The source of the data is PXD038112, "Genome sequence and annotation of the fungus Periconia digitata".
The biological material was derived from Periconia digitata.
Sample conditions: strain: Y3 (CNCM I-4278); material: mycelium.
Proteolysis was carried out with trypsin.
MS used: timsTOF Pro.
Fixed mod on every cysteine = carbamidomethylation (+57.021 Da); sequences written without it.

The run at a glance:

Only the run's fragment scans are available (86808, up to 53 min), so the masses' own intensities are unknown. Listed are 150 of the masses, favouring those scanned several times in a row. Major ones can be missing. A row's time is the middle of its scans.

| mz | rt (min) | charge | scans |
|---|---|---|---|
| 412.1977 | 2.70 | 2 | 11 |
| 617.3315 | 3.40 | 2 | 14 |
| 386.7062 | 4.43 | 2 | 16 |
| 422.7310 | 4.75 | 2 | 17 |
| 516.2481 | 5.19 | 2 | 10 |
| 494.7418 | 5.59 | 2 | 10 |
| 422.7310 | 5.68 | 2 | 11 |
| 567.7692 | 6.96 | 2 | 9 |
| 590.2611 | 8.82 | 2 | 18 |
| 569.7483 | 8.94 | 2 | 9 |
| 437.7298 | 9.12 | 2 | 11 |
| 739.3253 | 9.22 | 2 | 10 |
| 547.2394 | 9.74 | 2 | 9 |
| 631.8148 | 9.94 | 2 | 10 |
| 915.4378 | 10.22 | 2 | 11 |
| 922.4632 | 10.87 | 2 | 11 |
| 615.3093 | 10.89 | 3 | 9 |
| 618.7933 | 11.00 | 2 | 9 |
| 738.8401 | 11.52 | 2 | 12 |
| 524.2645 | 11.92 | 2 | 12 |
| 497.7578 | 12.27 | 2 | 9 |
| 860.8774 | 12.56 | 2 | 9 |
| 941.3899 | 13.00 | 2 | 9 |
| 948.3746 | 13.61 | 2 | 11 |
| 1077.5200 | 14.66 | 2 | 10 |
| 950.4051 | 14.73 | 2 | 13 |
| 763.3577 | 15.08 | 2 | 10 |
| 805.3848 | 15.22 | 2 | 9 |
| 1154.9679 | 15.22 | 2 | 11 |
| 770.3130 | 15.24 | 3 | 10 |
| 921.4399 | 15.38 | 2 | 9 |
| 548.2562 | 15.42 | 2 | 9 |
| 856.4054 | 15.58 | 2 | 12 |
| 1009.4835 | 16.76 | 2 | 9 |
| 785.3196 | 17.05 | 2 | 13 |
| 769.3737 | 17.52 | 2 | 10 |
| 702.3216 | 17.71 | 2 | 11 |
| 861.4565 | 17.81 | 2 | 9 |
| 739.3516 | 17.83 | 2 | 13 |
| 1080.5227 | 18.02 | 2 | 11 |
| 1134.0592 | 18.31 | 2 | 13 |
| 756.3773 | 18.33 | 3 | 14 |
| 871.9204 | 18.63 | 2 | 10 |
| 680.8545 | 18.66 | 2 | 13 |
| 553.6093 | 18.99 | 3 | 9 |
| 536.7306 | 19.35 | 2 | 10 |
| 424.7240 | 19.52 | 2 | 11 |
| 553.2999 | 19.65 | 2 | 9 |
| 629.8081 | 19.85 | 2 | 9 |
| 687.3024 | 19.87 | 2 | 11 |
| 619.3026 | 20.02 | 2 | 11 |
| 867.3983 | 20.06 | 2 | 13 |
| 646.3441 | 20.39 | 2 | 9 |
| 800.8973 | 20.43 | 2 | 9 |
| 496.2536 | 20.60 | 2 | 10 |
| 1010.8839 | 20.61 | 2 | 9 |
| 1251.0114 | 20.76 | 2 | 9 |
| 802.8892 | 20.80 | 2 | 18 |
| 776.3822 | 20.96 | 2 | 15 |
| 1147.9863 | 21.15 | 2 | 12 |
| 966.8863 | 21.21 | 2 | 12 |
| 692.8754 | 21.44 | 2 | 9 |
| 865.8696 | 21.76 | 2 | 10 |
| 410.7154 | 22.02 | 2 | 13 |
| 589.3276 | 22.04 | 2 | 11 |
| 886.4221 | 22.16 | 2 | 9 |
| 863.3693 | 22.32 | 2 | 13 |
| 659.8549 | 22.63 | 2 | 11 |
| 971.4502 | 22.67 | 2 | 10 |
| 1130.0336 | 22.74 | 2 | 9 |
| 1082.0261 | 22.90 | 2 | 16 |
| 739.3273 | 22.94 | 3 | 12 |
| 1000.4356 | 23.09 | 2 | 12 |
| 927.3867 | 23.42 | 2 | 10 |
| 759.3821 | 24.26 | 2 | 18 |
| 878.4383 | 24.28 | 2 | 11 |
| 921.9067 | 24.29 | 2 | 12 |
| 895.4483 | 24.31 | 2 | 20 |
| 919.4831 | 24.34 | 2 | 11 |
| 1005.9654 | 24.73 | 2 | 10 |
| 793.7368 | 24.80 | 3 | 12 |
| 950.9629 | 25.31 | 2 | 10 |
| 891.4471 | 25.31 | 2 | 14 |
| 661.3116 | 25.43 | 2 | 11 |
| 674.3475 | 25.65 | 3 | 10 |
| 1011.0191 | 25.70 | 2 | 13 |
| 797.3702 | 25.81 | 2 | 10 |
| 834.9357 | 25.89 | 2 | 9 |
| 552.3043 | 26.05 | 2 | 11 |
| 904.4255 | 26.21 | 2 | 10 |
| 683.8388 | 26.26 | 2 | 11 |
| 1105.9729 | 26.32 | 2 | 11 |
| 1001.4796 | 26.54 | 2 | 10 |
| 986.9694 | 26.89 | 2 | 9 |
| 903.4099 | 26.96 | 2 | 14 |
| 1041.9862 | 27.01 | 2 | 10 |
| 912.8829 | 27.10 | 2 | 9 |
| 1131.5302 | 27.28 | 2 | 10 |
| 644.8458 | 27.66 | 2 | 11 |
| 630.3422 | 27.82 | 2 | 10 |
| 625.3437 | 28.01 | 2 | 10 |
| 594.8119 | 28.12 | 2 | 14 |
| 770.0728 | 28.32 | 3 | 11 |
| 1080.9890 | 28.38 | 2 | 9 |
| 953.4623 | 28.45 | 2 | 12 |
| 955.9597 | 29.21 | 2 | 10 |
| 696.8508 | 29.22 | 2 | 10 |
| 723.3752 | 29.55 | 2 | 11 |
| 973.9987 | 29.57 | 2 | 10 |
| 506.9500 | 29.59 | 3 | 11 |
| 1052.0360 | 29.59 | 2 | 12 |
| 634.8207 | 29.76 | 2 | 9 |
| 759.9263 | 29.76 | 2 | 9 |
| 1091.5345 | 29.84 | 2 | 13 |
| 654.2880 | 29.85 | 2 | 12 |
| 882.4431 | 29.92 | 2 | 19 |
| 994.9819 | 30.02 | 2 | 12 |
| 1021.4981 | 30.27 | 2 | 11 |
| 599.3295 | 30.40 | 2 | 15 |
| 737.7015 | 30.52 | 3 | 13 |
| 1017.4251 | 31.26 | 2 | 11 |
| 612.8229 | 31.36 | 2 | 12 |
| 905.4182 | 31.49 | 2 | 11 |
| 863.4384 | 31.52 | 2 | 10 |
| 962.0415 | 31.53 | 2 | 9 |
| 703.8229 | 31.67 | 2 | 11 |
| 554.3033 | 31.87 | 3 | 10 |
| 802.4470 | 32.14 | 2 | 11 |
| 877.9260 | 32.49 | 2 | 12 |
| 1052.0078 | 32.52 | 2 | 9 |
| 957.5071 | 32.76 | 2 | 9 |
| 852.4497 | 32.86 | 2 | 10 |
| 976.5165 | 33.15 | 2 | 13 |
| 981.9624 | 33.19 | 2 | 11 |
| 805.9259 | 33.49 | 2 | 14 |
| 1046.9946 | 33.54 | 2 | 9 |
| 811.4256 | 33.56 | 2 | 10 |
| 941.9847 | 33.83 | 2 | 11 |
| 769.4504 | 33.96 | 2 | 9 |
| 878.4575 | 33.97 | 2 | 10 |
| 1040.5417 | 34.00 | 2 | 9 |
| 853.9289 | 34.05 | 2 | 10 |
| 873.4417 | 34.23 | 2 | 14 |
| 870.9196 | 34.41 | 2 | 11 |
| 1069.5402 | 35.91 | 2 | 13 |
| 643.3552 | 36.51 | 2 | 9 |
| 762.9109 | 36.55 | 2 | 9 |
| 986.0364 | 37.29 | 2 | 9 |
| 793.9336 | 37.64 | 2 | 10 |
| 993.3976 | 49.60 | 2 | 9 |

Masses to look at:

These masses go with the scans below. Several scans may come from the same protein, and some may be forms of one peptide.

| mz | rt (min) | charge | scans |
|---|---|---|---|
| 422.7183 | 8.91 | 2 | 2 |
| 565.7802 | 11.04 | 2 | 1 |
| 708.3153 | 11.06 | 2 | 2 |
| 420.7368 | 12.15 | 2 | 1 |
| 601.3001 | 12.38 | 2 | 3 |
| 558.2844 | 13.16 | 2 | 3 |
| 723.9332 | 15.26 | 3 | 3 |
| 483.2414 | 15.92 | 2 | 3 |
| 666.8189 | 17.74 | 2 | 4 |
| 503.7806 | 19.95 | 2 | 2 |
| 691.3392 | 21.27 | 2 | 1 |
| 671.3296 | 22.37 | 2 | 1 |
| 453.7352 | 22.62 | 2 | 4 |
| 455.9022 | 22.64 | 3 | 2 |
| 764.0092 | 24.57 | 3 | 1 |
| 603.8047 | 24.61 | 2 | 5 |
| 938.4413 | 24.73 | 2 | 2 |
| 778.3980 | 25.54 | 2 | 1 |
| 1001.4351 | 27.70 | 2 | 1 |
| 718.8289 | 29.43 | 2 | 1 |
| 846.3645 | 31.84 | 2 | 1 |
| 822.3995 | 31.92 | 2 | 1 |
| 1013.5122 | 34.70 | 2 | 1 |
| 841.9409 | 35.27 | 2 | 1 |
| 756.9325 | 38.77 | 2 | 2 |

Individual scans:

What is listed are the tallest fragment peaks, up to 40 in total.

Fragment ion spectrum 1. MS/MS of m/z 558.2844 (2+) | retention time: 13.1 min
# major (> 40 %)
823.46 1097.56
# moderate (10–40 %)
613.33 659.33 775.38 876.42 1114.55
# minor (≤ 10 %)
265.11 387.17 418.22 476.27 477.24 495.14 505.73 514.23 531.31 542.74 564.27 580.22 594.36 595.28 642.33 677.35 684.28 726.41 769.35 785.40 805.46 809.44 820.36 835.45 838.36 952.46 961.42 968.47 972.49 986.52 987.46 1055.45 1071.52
Annotated peaks: 476.27 y4 | 613.33 y5 +H | 726.41 y6 +I | 823.46 y7 +P | 986.52 y8 +Y | 769.35 b6 | 805.46 y7-18 | 265.11 a2 | 564.27 internal PIHES | 677.35 internal PIHESI
Match: EYPIHESIK, very high

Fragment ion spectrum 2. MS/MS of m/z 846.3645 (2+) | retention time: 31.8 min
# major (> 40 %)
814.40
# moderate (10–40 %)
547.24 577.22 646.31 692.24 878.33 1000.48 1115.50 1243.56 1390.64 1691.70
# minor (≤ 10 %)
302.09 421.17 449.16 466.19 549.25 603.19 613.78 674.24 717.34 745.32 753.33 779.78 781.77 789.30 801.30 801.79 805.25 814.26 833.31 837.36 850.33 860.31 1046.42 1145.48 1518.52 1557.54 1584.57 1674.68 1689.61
Annotated peaks: 547.24 y5 | 646.31 y6 +V | 717.34 y7 +A | 814.40 y8 +P | 1000.48 y9 +W | 1115.50 y10 +D | 1243.56 y11 +Q | 1390.64 y12 +F | 753.33 y13(2+) +D | 302.09 b3 +DAD | 449.16 b4 +F | 577.22 b5 +Q | 692.24 b6 +D | 878.33 b7 +W | 1046.42 b9 +PA | 1145.48 b10 +V | 549.25 y10-18(2+) | 613.78 y11-17(2+) | 674.24 b6-18 | 860.31 b7-18 | 421.17 a4 | 850.33 a7 | 837.36 precursor-18(2+)
Match: DADFQDWPAVGEGER, very high

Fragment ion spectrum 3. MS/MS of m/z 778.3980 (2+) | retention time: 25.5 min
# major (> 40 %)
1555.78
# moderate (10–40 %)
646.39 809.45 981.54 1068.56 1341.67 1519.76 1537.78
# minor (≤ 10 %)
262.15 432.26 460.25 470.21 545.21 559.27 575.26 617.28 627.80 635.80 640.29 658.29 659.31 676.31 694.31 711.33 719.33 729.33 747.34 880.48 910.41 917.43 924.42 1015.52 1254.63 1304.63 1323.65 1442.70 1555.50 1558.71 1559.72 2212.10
Annotated peaks: 262.15 y2 +SR | 432.26 y4 +AV | 646.39 y6 +TL | 809.45 y7 +Y | 880.48 y8 +A | 981.54 y9 +T | 1068.56 y10 +S | 1254.63 y12 +DA | 1341.67 y13 +S | 1442.70 y14 +T | 575.26 b6 | 676.31 b7 +T | 747.34 b8 +A | 910.41 b9 +Y | 1323.65 y13-18 | 729.33 b8-18 | 1555.78 precursor
Match: ITSDASTAYTLAVSR, very high

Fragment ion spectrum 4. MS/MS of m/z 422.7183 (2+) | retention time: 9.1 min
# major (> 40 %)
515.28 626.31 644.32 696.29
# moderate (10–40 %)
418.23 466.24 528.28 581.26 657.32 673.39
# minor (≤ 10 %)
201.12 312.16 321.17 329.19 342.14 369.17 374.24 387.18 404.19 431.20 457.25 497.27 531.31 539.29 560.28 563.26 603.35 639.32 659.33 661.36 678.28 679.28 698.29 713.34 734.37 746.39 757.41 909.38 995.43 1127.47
Annotated peaks: 418.23 y4 | 515.28 y5 +P | 644.32 y6 +E | 201.12 b2 +SL | 497.27 y5-18 | 626.31 y6-18 | 369.17 internal PPSS
Match: SLEPPSSK, very high
Another precursor seems to contribute: WEAQPGR, 2+, precursor 422.20. Ions: 329.19 y3 | 457.25 y4 | 528.28 y5 | 657.32 y6

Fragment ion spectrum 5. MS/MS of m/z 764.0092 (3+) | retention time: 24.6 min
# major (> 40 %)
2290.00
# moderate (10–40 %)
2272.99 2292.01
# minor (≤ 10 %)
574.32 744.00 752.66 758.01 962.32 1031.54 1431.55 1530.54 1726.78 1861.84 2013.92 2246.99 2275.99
Annotated peaks: no ion series assigned
Match: unassigned

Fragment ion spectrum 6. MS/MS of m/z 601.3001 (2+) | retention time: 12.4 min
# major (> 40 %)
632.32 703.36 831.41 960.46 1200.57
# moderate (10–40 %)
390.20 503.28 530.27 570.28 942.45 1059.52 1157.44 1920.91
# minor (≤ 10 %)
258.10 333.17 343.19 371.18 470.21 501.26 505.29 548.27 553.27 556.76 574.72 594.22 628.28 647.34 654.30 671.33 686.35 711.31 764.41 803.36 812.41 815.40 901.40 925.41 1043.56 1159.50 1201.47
Annotated peaks: 333.17 y3 +EGK | 390.20 y4 +G | 503.28 y5 +L | 632.32 y6 +E | 703.36 y7 +A | 831.41 y8 +Q | 960.46 y9 +E | 1059.52 y10 +V | 530.27 y10(2+) | 570.28 b6 | 812.41 b8 +EL | 942.45 y9-18 | 553.27 b6-17 | 258.10 internal EQ
Match: AAVEQAELGEGK, very high

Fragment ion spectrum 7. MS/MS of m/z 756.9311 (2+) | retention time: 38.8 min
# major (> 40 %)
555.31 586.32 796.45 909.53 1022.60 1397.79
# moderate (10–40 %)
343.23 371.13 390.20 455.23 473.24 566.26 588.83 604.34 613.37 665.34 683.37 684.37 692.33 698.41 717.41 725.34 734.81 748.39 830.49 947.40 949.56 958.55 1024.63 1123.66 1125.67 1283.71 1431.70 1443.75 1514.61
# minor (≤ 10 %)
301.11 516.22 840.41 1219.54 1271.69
Annotated peaks: 343.23 y3 +PVK | 555.31 y5 +PD | 683.37 y6 +Q | 796.45 y7 +L | 909.53 y8 +L | 1022.60 y9 +L | 1123.66 y10 +T | 390.20 b3 +EFI | 717.41 b6 +TLL | 830.49 b7 +L | 958.55 b8 +Q | 473.24 b4-18 | 586.32 b5-18
Match: EFITLLLQPDPVK, very high

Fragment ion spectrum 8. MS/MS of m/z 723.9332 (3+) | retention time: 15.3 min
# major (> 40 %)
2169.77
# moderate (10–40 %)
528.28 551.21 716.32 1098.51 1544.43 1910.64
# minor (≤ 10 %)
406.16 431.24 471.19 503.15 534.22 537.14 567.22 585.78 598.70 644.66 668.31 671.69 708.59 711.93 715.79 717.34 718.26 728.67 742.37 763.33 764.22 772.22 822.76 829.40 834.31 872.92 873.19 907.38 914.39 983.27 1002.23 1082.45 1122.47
Annotated peaks: 431.24 y4 | 528.28 y5 +P | 829.40 y8 +SDV | 1098.51 y11 +PGD | 718.26 precursor-17(3+) | 2169.77 precursor
Match: MQEDEEGEAPGDSDVPANAR plus an iron(III) ion in place of three protons (+52.911 Da), site not determined, low

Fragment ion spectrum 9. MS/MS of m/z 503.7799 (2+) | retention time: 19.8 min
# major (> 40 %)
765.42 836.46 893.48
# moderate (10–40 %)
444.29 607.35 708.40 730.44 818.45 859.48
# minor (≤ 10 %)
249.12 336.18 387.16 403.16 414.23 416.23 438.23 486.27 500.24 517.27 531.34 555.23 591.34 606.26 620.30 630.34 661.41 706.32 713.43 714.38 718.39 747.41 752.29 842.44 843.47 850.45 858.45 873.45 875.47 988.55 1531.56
Annotated peaks: 444.29 y4 | 607.35 y5 +Y | 708.40 y6 +T | 765.42 y7 +G | 836.46 y8 +A | 893.48 y9 +G | 620.30 b7 | 747.41 y7-18 | 818.45 y8-18 | 875.47 y9-18 | 438.23 y9-18(2+)
Match: LGAGTYGIVR, very high

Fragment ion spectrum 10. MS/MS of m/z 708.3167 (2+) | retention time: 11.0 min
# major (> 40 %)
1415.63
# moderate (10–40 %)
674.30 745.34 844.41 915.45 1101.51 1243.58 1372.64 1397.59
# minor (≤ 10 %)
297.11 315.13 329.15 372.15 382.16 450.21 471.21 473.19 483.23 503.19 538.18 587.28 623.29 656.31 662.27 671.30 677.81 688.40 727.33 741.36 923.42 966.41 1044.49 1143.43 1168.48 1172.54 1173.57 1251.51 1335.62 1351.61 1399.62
Annotated peaks: 450.21 y4 | 587.28 y5 +H | 674.30 y6 +S | 745.34 y7 +A | 844.41 y8 +V | 915.45 y9 +A | 1044.49 y10 +E | 1101.51 y11 +G | 1172.54 y12 +A | 1243.58 y13 +A | 315.13 b3 +[Carbamyl]-EAA | 372.15 b4 +G | 671.30 b7 +EAV | 966.41 b10 +ASH | 1168.48 b12 +SD | 727.33 y7-18 | 297.11 b3-18 | 1251.51 b13-18 | 1415.63 precursor | 329.15 internal AAGE
Match: [Carbamyl]-EAAGEAVASHSDTK, high

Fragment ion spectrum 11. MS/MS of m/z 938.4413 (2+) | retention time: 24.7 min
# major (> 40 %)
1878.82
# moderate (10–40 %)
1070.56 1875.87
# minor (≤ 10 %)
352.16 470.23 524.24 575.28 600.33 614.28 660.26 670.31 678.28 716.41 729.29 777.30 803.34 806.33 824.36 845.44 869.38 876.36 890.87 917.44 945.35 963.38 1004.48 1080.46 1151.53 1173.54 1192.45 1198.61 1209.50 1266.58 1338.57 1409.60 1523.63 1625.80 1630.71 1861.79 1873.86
Annotated peaks: 716.41 y7 | 845.44 y8 +E | 1070.56 y10 +PQ | 1198.61 y11 +Q | 1625.80 y14 +TYY | 678.28 b5 | 806.33 b6 +Q | 660.26 b5-18
Match: SYTYYQPQEGSAVNLR, high

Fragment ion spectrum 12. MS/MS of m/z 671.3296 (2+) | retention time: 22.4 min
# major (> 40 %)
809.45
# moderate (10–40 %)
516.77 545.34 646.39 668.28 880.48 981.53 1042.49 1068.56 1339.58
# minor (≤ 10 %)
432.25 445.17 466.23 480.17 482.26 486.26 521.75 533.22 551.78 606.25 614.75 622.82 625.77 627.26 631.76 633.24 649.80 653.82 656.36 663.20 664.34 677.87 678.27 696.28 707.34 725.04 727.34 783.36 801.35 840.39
Against scan 3, this peptide measures about 214.14 Da lighter. Shared peaks include scan 3's y4, y6, y7, y8, y9 and y10. Moved by the same mass: that scan's b9 to 696.28 (b7 here).
Annotated peaks: 432.25 y4 | 545.34 y5 +L | 646.39 y6 +T | 809.45 y7 +Y | 880.48 y8 +A | 981.53 y9 +T | 1068.56 y10 +S | 533.22 b6 | 696.28 b7 +Y | 482.26 y9-18(2+) | 678.27 b7-18
Match: SDASTAYTLAVSR, very high

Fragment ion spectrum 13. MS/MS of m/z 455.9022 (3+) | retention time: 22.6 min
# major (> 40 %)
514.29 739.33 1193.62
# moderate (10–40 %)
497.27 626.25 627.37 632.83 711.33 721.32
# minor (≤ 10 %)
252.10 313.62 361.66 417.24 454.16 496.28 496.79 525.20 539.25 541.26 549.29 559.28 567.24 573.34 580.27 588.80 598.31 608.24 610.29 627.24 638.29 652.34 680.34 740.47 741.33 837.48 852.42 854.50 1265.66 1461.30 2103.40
Annotated peaks: 417.24 y3 +EIR | 514.29 y4 +P | 627.37 y5 +L | 740.47 y6 +L | 854.50 y7 +N | 496.28 y8(2+) +H | 1193.62 y10 +SD | 632.83 y11(2+) +A | 626.25 b6 | 313.62 b6(2+) | 739.33 b7 +L | 852.42 b8 +L | 497.27 y4-17 | 837.48 y7-17 | 588.80 y10-17(2+) | 608.24 b6-18 | 721.32 b7-18 | 361.66 b7-17(2+) | 711.33 a7 | 454.16 internal SDHN
Match: TASDHNLLPEIR, very high

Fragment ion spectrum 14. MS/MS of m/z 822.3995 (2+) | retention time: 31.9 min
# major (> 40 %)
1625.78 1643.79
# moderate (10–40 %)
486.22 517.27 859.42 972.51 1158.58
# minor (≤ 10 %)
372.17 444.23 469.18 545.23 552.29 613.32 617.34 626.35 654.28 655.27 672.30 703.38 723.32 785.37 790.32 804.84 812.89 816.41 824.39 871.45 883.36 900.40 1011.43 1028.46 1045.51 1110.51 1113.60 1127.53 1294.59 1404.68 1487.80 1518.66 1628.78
Annotated peaks: 517.27 y5 | 859.42 y8 +DQV | 972.51 y9 +L | 1158.58 y10 +W | 486.22 b4 | 672.30 b5 +W | 785.37 b6 +L | 900.40 b7 +D | 1028.46 b8 +Q | 1127.53 b9 +V | 469.18 b4-17 | 654.28 b5-18 | 655.27 b5-17 | 1011.43 b8-17 | 1110.51 b9-17 | 1294.59 b11-17 | 1643.79 precursor
Match: QLDEWLDQVPSSAR, high

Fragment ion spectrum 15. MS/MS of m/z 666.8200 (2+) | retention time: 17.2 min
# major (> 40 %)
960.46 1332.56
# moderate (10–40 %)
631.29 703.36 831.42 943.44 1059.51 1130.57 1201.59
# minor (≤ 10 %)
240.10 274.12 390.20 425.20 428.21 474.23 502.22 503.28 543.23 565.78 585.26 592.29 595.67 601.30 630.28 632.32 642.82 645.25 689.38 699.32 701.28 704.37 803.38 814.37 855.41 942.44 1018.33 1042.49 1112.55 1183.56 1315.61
Compared with scan 6, the neutral mass is about 131.04 Da heavier. The peaks in common include that scan's y4, y5, y6, y7, y8, y9 and y10. Shifted by that mass: scan 6's b8 to 943.44 (b9 here).
Annotated peaks: 390.20 y4 | 503.28 y5 +L | 632.32 y6 +E | 703.36 y7 +A | 831.42 y8 +Q | 960.46 y9 +E | 1059.51 y10 +V | 1130.57 y11 +A | 565.78 y11(2+) | 1201.59 y12 +A | 601.30 y12(2+) | 274.12 b3 +MAA | 502.22 b5 +VE | 630.28 b6 +Q | 943.44 b9 +AEL | 942.44 y9-18 | 1042.49 y10-17 | 1112.55 y11-18 | 1183.56 y12-18 | 592.29 y12-18(2+)
Match: MAAVEQAELGEGK, very high

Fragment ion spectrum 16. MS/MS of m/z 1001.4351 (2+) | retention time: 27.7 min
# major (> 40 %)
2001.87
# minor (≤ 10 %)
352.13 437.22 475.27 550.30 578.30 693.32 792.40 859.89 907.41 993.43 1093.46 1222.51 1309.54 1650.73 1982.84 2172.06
Annotated peaks: no ion series assigned
Match: none found

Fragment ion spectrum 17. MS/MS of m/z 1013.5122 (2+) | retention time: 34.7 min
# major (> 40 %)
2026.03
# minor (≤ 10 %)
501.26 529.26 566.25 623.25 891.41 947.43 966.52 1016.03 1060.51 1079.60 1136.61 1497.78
Annotated peaks: 623.25 y6 | 947.43 y10 | 1060.51 y11 +I | 1497.78 y15 | 529.26 b6 | 966.52 b10 | 1079.60 b11 +I | 1136.61 b12 +G | 501.26 a6 | 2026.03 precursor
Match: AASGEIPLQVIGGPLGSGSCR, high

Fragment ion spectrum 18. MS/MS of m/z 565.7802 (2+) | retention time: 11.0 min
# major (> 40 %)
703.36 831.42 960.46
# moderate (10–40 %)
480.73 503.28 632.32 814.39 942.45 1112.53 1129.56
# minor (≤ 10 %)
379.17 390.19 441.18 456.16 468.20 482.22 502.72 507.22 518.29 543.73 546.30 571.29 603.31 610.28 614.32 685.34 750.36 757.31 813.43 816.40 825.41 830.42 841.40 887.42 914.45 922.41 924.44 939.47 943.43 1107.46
Compared with scan 6, the neutral mass is about 71.04 Da lighter. Shared peaks include scan 6's y4, y5, y6, y7, y8 and y9.
Annotated peaks: 390.19 y4 | 503.28 y5 +L | 632.32 y6 +E | 703.36 y7 +A | 831.42 y8 +Q | 960.46 y9 +E | 480.73 y9(2+) | 614.32 y6-18 | 685.34 y7-18 | 814.39 y8-17 | 942.45 y9-18 | 943.43 y9-17 | 482.22 b5-17 | 610.28 b6-18
Match: AVEQAELGEGK, very high

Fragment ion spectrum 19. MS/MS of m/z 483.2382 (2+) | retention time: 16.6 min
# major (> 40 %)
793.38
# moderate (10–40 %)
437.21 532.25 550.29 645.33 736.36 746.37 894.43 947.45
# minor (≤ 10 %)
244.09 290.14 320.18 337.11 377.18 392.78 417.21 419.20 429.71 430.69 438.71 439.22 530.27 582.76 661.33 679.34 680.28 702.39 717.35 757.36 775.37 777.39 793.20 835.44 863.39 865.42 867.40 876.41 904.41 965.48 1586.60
Annotated peaks: 290.14 y2 +DR | 437.21 y3 +F | 550.29 y4 +L | 679.34 y5 +E | 736.36 y6 +G | 793.38 y7 +G | 894.43 y8 +T | 419.20 y3-18 | 661.33 y5-18 | 775.37 y7-18 | 876.41 y8-18 | 438.71 y8-18(2+) | 244.09 internal GGE
Match: ATGGELFDR, very high

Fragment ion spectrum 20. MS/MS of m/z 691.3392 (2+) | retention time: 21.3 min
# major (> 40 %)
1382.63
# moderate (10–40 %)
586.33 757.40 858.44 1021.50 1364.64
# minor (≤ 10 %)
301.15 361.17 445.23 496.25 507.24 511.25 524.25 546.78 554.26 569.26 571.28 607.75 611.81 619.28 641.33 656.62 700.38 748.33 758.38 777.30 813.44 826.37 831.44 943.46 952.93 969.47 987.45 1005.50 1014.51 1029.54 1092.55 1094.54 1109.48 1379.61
Annotated peaks: 586.33 y5 | 700.38 y6 +N | 757.40 y7 +G | 858.44 y8 +T | 1021.50 y9 +Y | 511.25 y9(2+) | 1092.55 y10 +A | 546.78 y10(2+) | 524.25 b5
Match: AAFAYTGNPNLSR, very high

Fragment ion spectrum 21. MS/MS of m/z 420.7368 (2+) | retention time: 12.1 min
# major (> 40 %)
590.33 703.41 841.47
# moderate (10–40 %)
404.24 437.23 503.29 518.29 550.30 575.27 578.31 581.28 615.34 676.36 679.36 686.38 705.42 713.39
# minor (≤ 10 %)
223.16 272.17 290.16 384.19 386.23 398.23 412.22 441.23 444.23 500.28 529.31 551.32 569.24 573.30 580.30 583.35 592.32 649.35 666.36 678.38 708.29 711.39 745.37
Annotated peaks: 404.24 y4 | 590.33 y5 +W | 703.41 y6 +I | 437.23 b3 +HIW | 550.30 b4 +L | 386.23 y4-18 | 573.30 y5-17 | 686.38 y6-17 | 676.36 b6-18 | 223.16 a2 | 412.22 precursor-17(2+)
Match: HIWLSGK, high

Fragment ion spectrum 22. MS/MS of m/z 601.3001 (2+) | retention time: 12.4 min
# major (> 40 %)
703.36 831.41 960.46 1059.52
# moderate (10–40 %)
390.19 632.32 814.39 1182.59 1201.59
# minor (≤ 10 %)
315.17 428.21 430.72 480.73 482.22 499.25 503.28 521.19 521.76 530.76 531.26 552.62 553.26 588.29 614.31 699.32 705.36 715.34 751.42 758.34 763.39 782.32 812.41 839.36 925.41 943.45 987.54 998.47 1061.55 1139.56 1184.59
Same precursor as scan 6 and at about the same time. Recurring here: scan 6's b8, y4, y5, y6, y7, y8, y9 and y10.
Annotated peaks: 390.19 y4 | 503.28 y5 +L | 632.32 y6 +E | 703.36 y7 +A | 831.41 y8 +Q | 960.46 y9 +E | 480.73 y9(2+) | 1059.52 y10 +V | 499.25 b5 | 699.32 b7 +AE | 812.41 b8 +L | 998.47 b10 +GE | 315.17 y3-18 | 614.31 y6-18 | 814.39 y8-17 | 521.76 y10-17(2+) | 482.22 b5-17 | 553.26 b6-17 | 1201.59 precursor | 428.21 internal AVEQ
Match: AAVEQAELGEGK, very high

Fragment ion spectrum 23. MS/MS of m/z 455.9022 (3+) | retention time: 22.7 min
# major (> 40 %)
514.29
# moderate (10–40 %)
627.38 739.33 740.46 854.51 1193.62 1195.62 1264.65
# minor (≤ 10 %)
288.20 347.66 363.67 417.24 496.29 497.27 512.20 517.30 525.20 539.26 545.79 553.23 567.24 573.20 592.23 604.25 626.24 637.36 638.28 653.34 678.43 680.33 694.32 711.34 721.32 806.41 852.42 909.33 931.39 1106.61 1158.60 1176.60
Same precursor as scan 13 and at about the same time. The peaks in common include that scan's b8, y3, y4, y5, y6, y7, y8(2+) and y10.
Annotated peaks: 288.20 y2 +IR | 417.24 y3 +E | 514.29 y4 +P | 627.38 y5 +L | 740.46 y6 +L | 854.51 y7 +N | 496.29 y8(2+) +H | 1106.61 y9 +D | 1193.62 y10 +S | 1264.65 y11 +A | 512.20 b5 | 626.24 b6 +N | 739.33 b7 +L | 852.42 b8 +L | 497.27 y4-17 | 1176.60 y10-17 | 721.32 b7-18 | 711.34 a7
Match: TASDHNLLPEIR, very high

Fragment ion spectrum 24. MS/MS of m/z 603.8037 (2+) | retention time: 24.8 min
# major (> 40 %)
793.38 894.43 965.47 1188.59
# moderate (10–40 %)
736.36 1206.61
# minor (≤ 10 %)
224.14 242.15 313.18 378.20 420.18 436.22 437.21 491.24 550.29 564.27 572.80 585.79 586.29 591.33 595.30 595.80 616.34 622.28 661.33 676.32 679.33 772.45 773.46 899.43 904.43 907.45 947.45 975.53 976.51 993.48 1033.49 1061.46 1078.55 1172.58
Relative to scan 19, the neutral mass is about 241.13 Da heavier. The peaks in common include scan 19's y3, y4, y5, y6, y7 and y8.
Annotated peaks: 437.21 y3 +FDR | 550.29 y4 +L | 679.33 y5 +E | 736.36 y6 +G | 793.38 y7 +G | 894.43 y8 +T | 965.47 y9 +A | 1078.55 y10 +L | 242.15 b2 +QL | 313.18 b3 +A | 420.18 y3-17 | 661.33 y5-18 | 947.45 y9-18 | 224.14 b2-18 | 595.30 precursor-17(2+)
Match: QLATGGELFDR, very high

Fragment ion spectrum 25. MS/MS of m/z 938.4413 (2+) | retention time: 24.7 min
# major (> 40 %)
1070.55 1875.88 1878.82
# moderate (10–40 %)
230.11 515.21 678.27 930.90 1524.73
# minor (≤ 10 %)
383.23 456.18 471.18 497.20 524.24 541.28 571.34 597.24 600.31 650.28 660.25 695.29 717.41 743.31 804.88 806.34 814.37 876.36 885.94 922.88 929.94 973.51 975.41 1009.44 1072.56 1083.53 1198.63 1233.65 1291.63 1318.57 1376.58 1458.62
The same precursor as scan 11 and at about the same time. Recurring here: scan 11's b5, b6, y10 and y11.
Annotated peaks: 973.51 y9 | 1070.55 y10 +P | 1198.63 y11 +Q | 1524.73 y13 +YY | 515.21 b4 | 678.27 b5 +Y | 806.34 b6 +Q | 804.88 y14-17(2+) | 885.94 y15-18(2+) | 497.20 b4-18 | 660.25 b5-18 | 650.28 a5 | 929.94 precursor-17(2+) | 1875.88 precursor
Match: SYTYYQPQEGSAVNLR, moderate

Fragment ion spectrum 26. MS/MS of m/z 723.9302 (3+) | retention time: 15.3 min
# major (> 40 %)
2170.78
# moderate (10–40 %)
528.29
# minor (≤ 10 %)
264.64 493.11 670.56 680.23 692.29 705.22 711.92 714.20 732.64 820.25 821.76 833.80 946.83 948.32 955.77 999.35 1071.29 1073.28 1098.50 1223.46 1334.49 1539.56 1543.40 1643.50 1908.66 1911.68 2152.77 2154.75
Annotated peaks: 528.29 y5 | 264.64 y5(2+) | 1098.50 y11 | 833.80 y16(2+) | 1543.40 b14 | 946.83 y18-18(2+)
Match: MQEDEEGEAPGDSDVPANAR plus an iron(III) ion in place of three protons (+52.911 Da), site not determined, low

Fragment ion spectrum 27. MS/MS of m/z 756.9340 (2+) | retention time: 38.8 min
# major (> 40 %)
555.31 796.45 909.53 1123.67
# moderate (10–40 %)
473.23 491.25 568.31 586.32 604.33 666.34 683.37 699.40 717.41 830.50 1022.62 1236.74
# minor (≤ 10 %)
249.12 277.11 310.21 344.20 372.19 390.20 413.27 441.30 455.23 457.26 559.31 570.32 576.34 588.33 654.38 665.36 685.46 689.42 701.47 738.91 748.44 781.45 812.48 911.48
The same precursor as scan 7 and at about the same time. Recurring here: that scan's b6, b7, y5, y6, y7, y8, y9 and y10.
Annotated peaks: 555.31 y5 | 683.37 y6 +Q | 796.45 y7 +L | 909.53 y8 +L | 1022.62 y9 +L | 1123.67 y10 +T | 1236.74 y11 +I | 277.11 b2 +EF | 390.20 b3 +I | 491.25 b4 +T | 604.33 b5 +L | 717.41 b6 +L | 830.50 b7 +L | 665.36 y6-18 | 666.34 y6-17 | 372.19 b3-18 | 473.23 b4-18 | 586.32 b5-18 | 699.40 b6-18 | 812.48 b7-18 | 249.12 a2 | 576.34 a5 | 689.42 a6 | 441.30 internal ITLL
Match: EFITLLLQPDPVK, very high

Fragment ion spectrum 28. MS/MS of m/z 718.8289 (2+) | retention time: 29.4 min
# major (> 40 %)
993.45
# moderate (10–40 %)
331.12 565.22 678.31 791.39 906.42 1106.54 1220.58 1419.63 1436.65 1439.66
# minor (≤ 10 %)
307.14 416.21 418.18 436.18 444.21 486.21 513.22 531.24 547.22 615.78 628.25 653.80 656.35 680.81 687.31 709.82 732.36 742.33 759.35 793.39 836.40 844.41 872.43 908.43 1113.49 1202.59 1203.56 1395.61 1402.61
Annotated peaks: 307.14 y2 +CK | 436.18 y3 +E | 565.22 y4 +E | 678.31 y5 +I | 791.39 y6 +L | 906.42 y7 +D | 993.45 y8 +S | 1106.54 y9 +L | 1220.58 y10 +N | 331.12 b3 +SEN | 444.21 b4 +L | 531.24 b5 +S | 759.35 b7 +DL | 872.43 b8 +I | 418.18 y3-18 | 547.22 y4-18 | 1203.56 y10-17 | 513.22 b5-18 | 628.25 b6-18 | 742.33 b7-17 | 1113.49 b10-17 | 416.21 a4 | 709.82 precursor-18(2+) | 1436.65 precursor
Match: SENLSDLIEECK, very high

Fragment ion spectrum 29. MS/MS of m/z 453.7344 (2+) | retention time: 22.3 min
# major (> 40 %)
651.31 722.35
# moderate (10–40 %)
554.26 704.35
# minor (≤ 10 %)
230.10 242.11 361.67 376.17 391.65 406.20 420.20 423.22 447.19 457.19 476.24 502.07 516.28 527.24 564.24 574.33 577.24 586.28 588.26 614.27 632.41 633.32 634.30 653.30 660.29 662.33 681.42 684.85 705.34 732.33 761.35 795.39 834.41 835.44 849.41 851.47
Annotated peaks: no ion series assigned
Match: not identified

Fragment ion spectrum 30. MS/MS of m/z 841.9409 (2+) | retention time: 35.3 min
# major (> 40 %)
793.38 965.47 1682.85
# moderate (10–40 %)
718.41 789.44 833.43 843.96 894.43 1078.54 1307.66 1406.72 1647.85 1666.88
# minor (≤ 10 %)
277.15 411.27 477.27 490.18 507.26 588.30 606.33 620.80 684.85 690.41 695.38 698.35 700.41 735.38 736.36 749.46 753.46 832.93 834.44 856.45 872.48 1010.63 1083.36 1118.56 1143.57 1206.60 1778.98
Against scan 24, the neutral mass is about 476.27 Da heavier. Recurring here: scan 24's y6, y7, y8, y9 and y10. Moved by the same mass: scan 24's b2 to 718.41 (b6 here).
Annotated peaks: 736.36 y6 | 793.38 y7 +G | 894.43 y8 +T | 965.47 y9 +A | 1078.54 y10 +L | 1206.60 y11 +Q | 1307.66 y12 +T | 1406.72 y13 +V | 277.15 b2 +YI | 477.27 b4 +VT | 718.41 b6 +QL | 789.44 b7 +A | 588.30 b5-17 | 700.41 b6-18 | 872.48 b8-18 | 690.41 a6 | 832.93 precursor-18(2+) | 833.43 precursor-17(2+) | 1682.85 precursor
Match: YIVTQLATGGELFDR, very high

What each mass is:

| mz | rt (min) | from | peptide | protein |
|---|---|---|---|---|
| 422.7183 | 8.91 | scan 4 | SLEPPSSK | calcium/calmodulin-dependent protein kinase (A0A9W4U7H5) |
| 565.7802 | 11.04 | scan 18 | AVEQAELGEGK | Uncharacterized protein (A0A9W4UHY4) |
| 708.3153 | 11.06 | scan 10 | [Carbamyl]-EAAGEAVASHSDTK | calcium/calmodulin-dependent protein kinase (A0A9W4U7H5) |
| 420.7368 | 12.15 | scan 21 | HIWLSGK | calcium/calmodulin-dependent protein kinase (A0A9W4U7H5) |
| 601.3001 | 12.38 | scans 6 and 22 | AAVEQAELGEGK | Uncharacterized protein (A0A9W4UHY4) |
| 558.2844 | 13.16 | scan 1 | EYPIHESIK | Uncharacterized protein (A0A9W4UHY4) |
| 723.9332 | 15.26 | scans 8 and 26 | MQEDEEGEAPGDSDVPANAR and an iron(III) ion in place of three protons (+52.911 Da), position not fixed by the fragments (only a guess) | calcium/calmodulin-dependent protein kinase (A0A9W4U7H5), if the peptide is right |
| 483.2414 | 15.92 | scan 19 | ATGGELFDR | calcium/calmodulin-dependent protein kinase (A0A9W4U7H5) |
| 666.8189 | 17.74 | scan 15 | MAAVEQAELGEGK | Uncharacterized protein (A0A9W4UHY4) |
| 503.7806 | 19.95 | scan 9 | LGAGTYGIVR | calcium/calmodulin-dependent protein kinase (A0A9W4U7H5) |
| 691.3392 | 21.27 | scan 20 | AAFAYTGNPNLSR | Carboxylesterase type B domain-containing protein (A0A9W4UD30) |
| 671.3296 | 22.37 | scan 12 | SDASTAYTLAVSR | Carboxylesterase type B domain-containing protein (A0A9W4UD30) |
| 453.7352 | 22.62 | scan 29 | unlabelled | - |
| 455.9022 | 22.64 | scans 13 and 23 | TASDHNLLPEIR | calcium/calmodulin-dependent protein kinase (A0A9W4U7H5) |
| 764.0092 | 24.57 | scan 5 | unlabelled | - |
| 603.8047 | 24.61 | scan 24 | QLATGGELFDR | calcium/calmodulin-dependent protein kinase (A0A9W4U7H5) |
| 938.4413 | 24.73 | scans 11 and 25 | SYTYYQPQEGSAVNLR | Uncharacterized protein (A0A9W4UHY4) |
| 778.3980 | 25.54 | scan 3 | ITSDASTAYTLAVSR | Carboxylesterase type B domain-containing protein (A0A9W4UD30) |
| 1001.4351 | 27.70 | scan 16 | unlabelled | - |
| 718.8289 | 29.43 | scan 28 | SENLSDLIEECK | calcium/calmodulin-dependent protein kinase (A0A9W4U7H5) |
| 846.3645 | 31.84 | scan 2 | DADFQDWPAVGEGER | Carboxylesterase type B domain-containing protein (A0A9W4UD30) |
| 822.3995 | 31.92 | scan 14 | QLDEWLDQVPSSAR | Uncharacterized protein (A0A9W4UHY4) |
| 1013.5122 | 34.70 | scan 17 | AASGEIPLQVIGGPLGSGSCR | Carboxylesterase type B domain-containing protein (A0A9W4UD30) |
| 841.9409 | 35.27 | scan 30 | YIVTQLATGGELFDR | calcium/calmodulin-dependent protein kinase (A0A9W4U7H5) |
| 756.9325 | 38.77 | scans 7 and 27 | EFITLLLQPDPVK | calcium/calmodulin-dependent protein kinase (A0A9W4U7H5) |

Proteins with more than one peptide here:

- Scans 1, 6, 11, 14, 15, 18 and 22: 6 peptides of Uncharacterized protein (PDIGIT_LOCUS8724, A0A9W4UHY4). These scans cover residues 30-43, 225-240, 250-258 and 297-309 of its 340 residues. Scan 25 may belong here too.
- Scans 2, 3, 12, 17 and 20: 5 peptides of Carboxylesterase type B domain-containing protein (PDIGIT_LOCUS5802, A0A9W4UD30). These scans cover residues 27-41 and 286-334 of its 398 residues.
- Scans 4, 7, 9, 10, 13, 19, 21, 23, 24, 27, 28 and 30: 10 peptides of calcium/calmodulin-dependent protein kinase (PDIGIT_LOCUS2111, A0A9W4U7H5). These scans cover residues 28-37, 92-106, 221-232, 252-264, 274-292 and 338-359 of its 404 residues. Scans 8 and 26 may belong here too.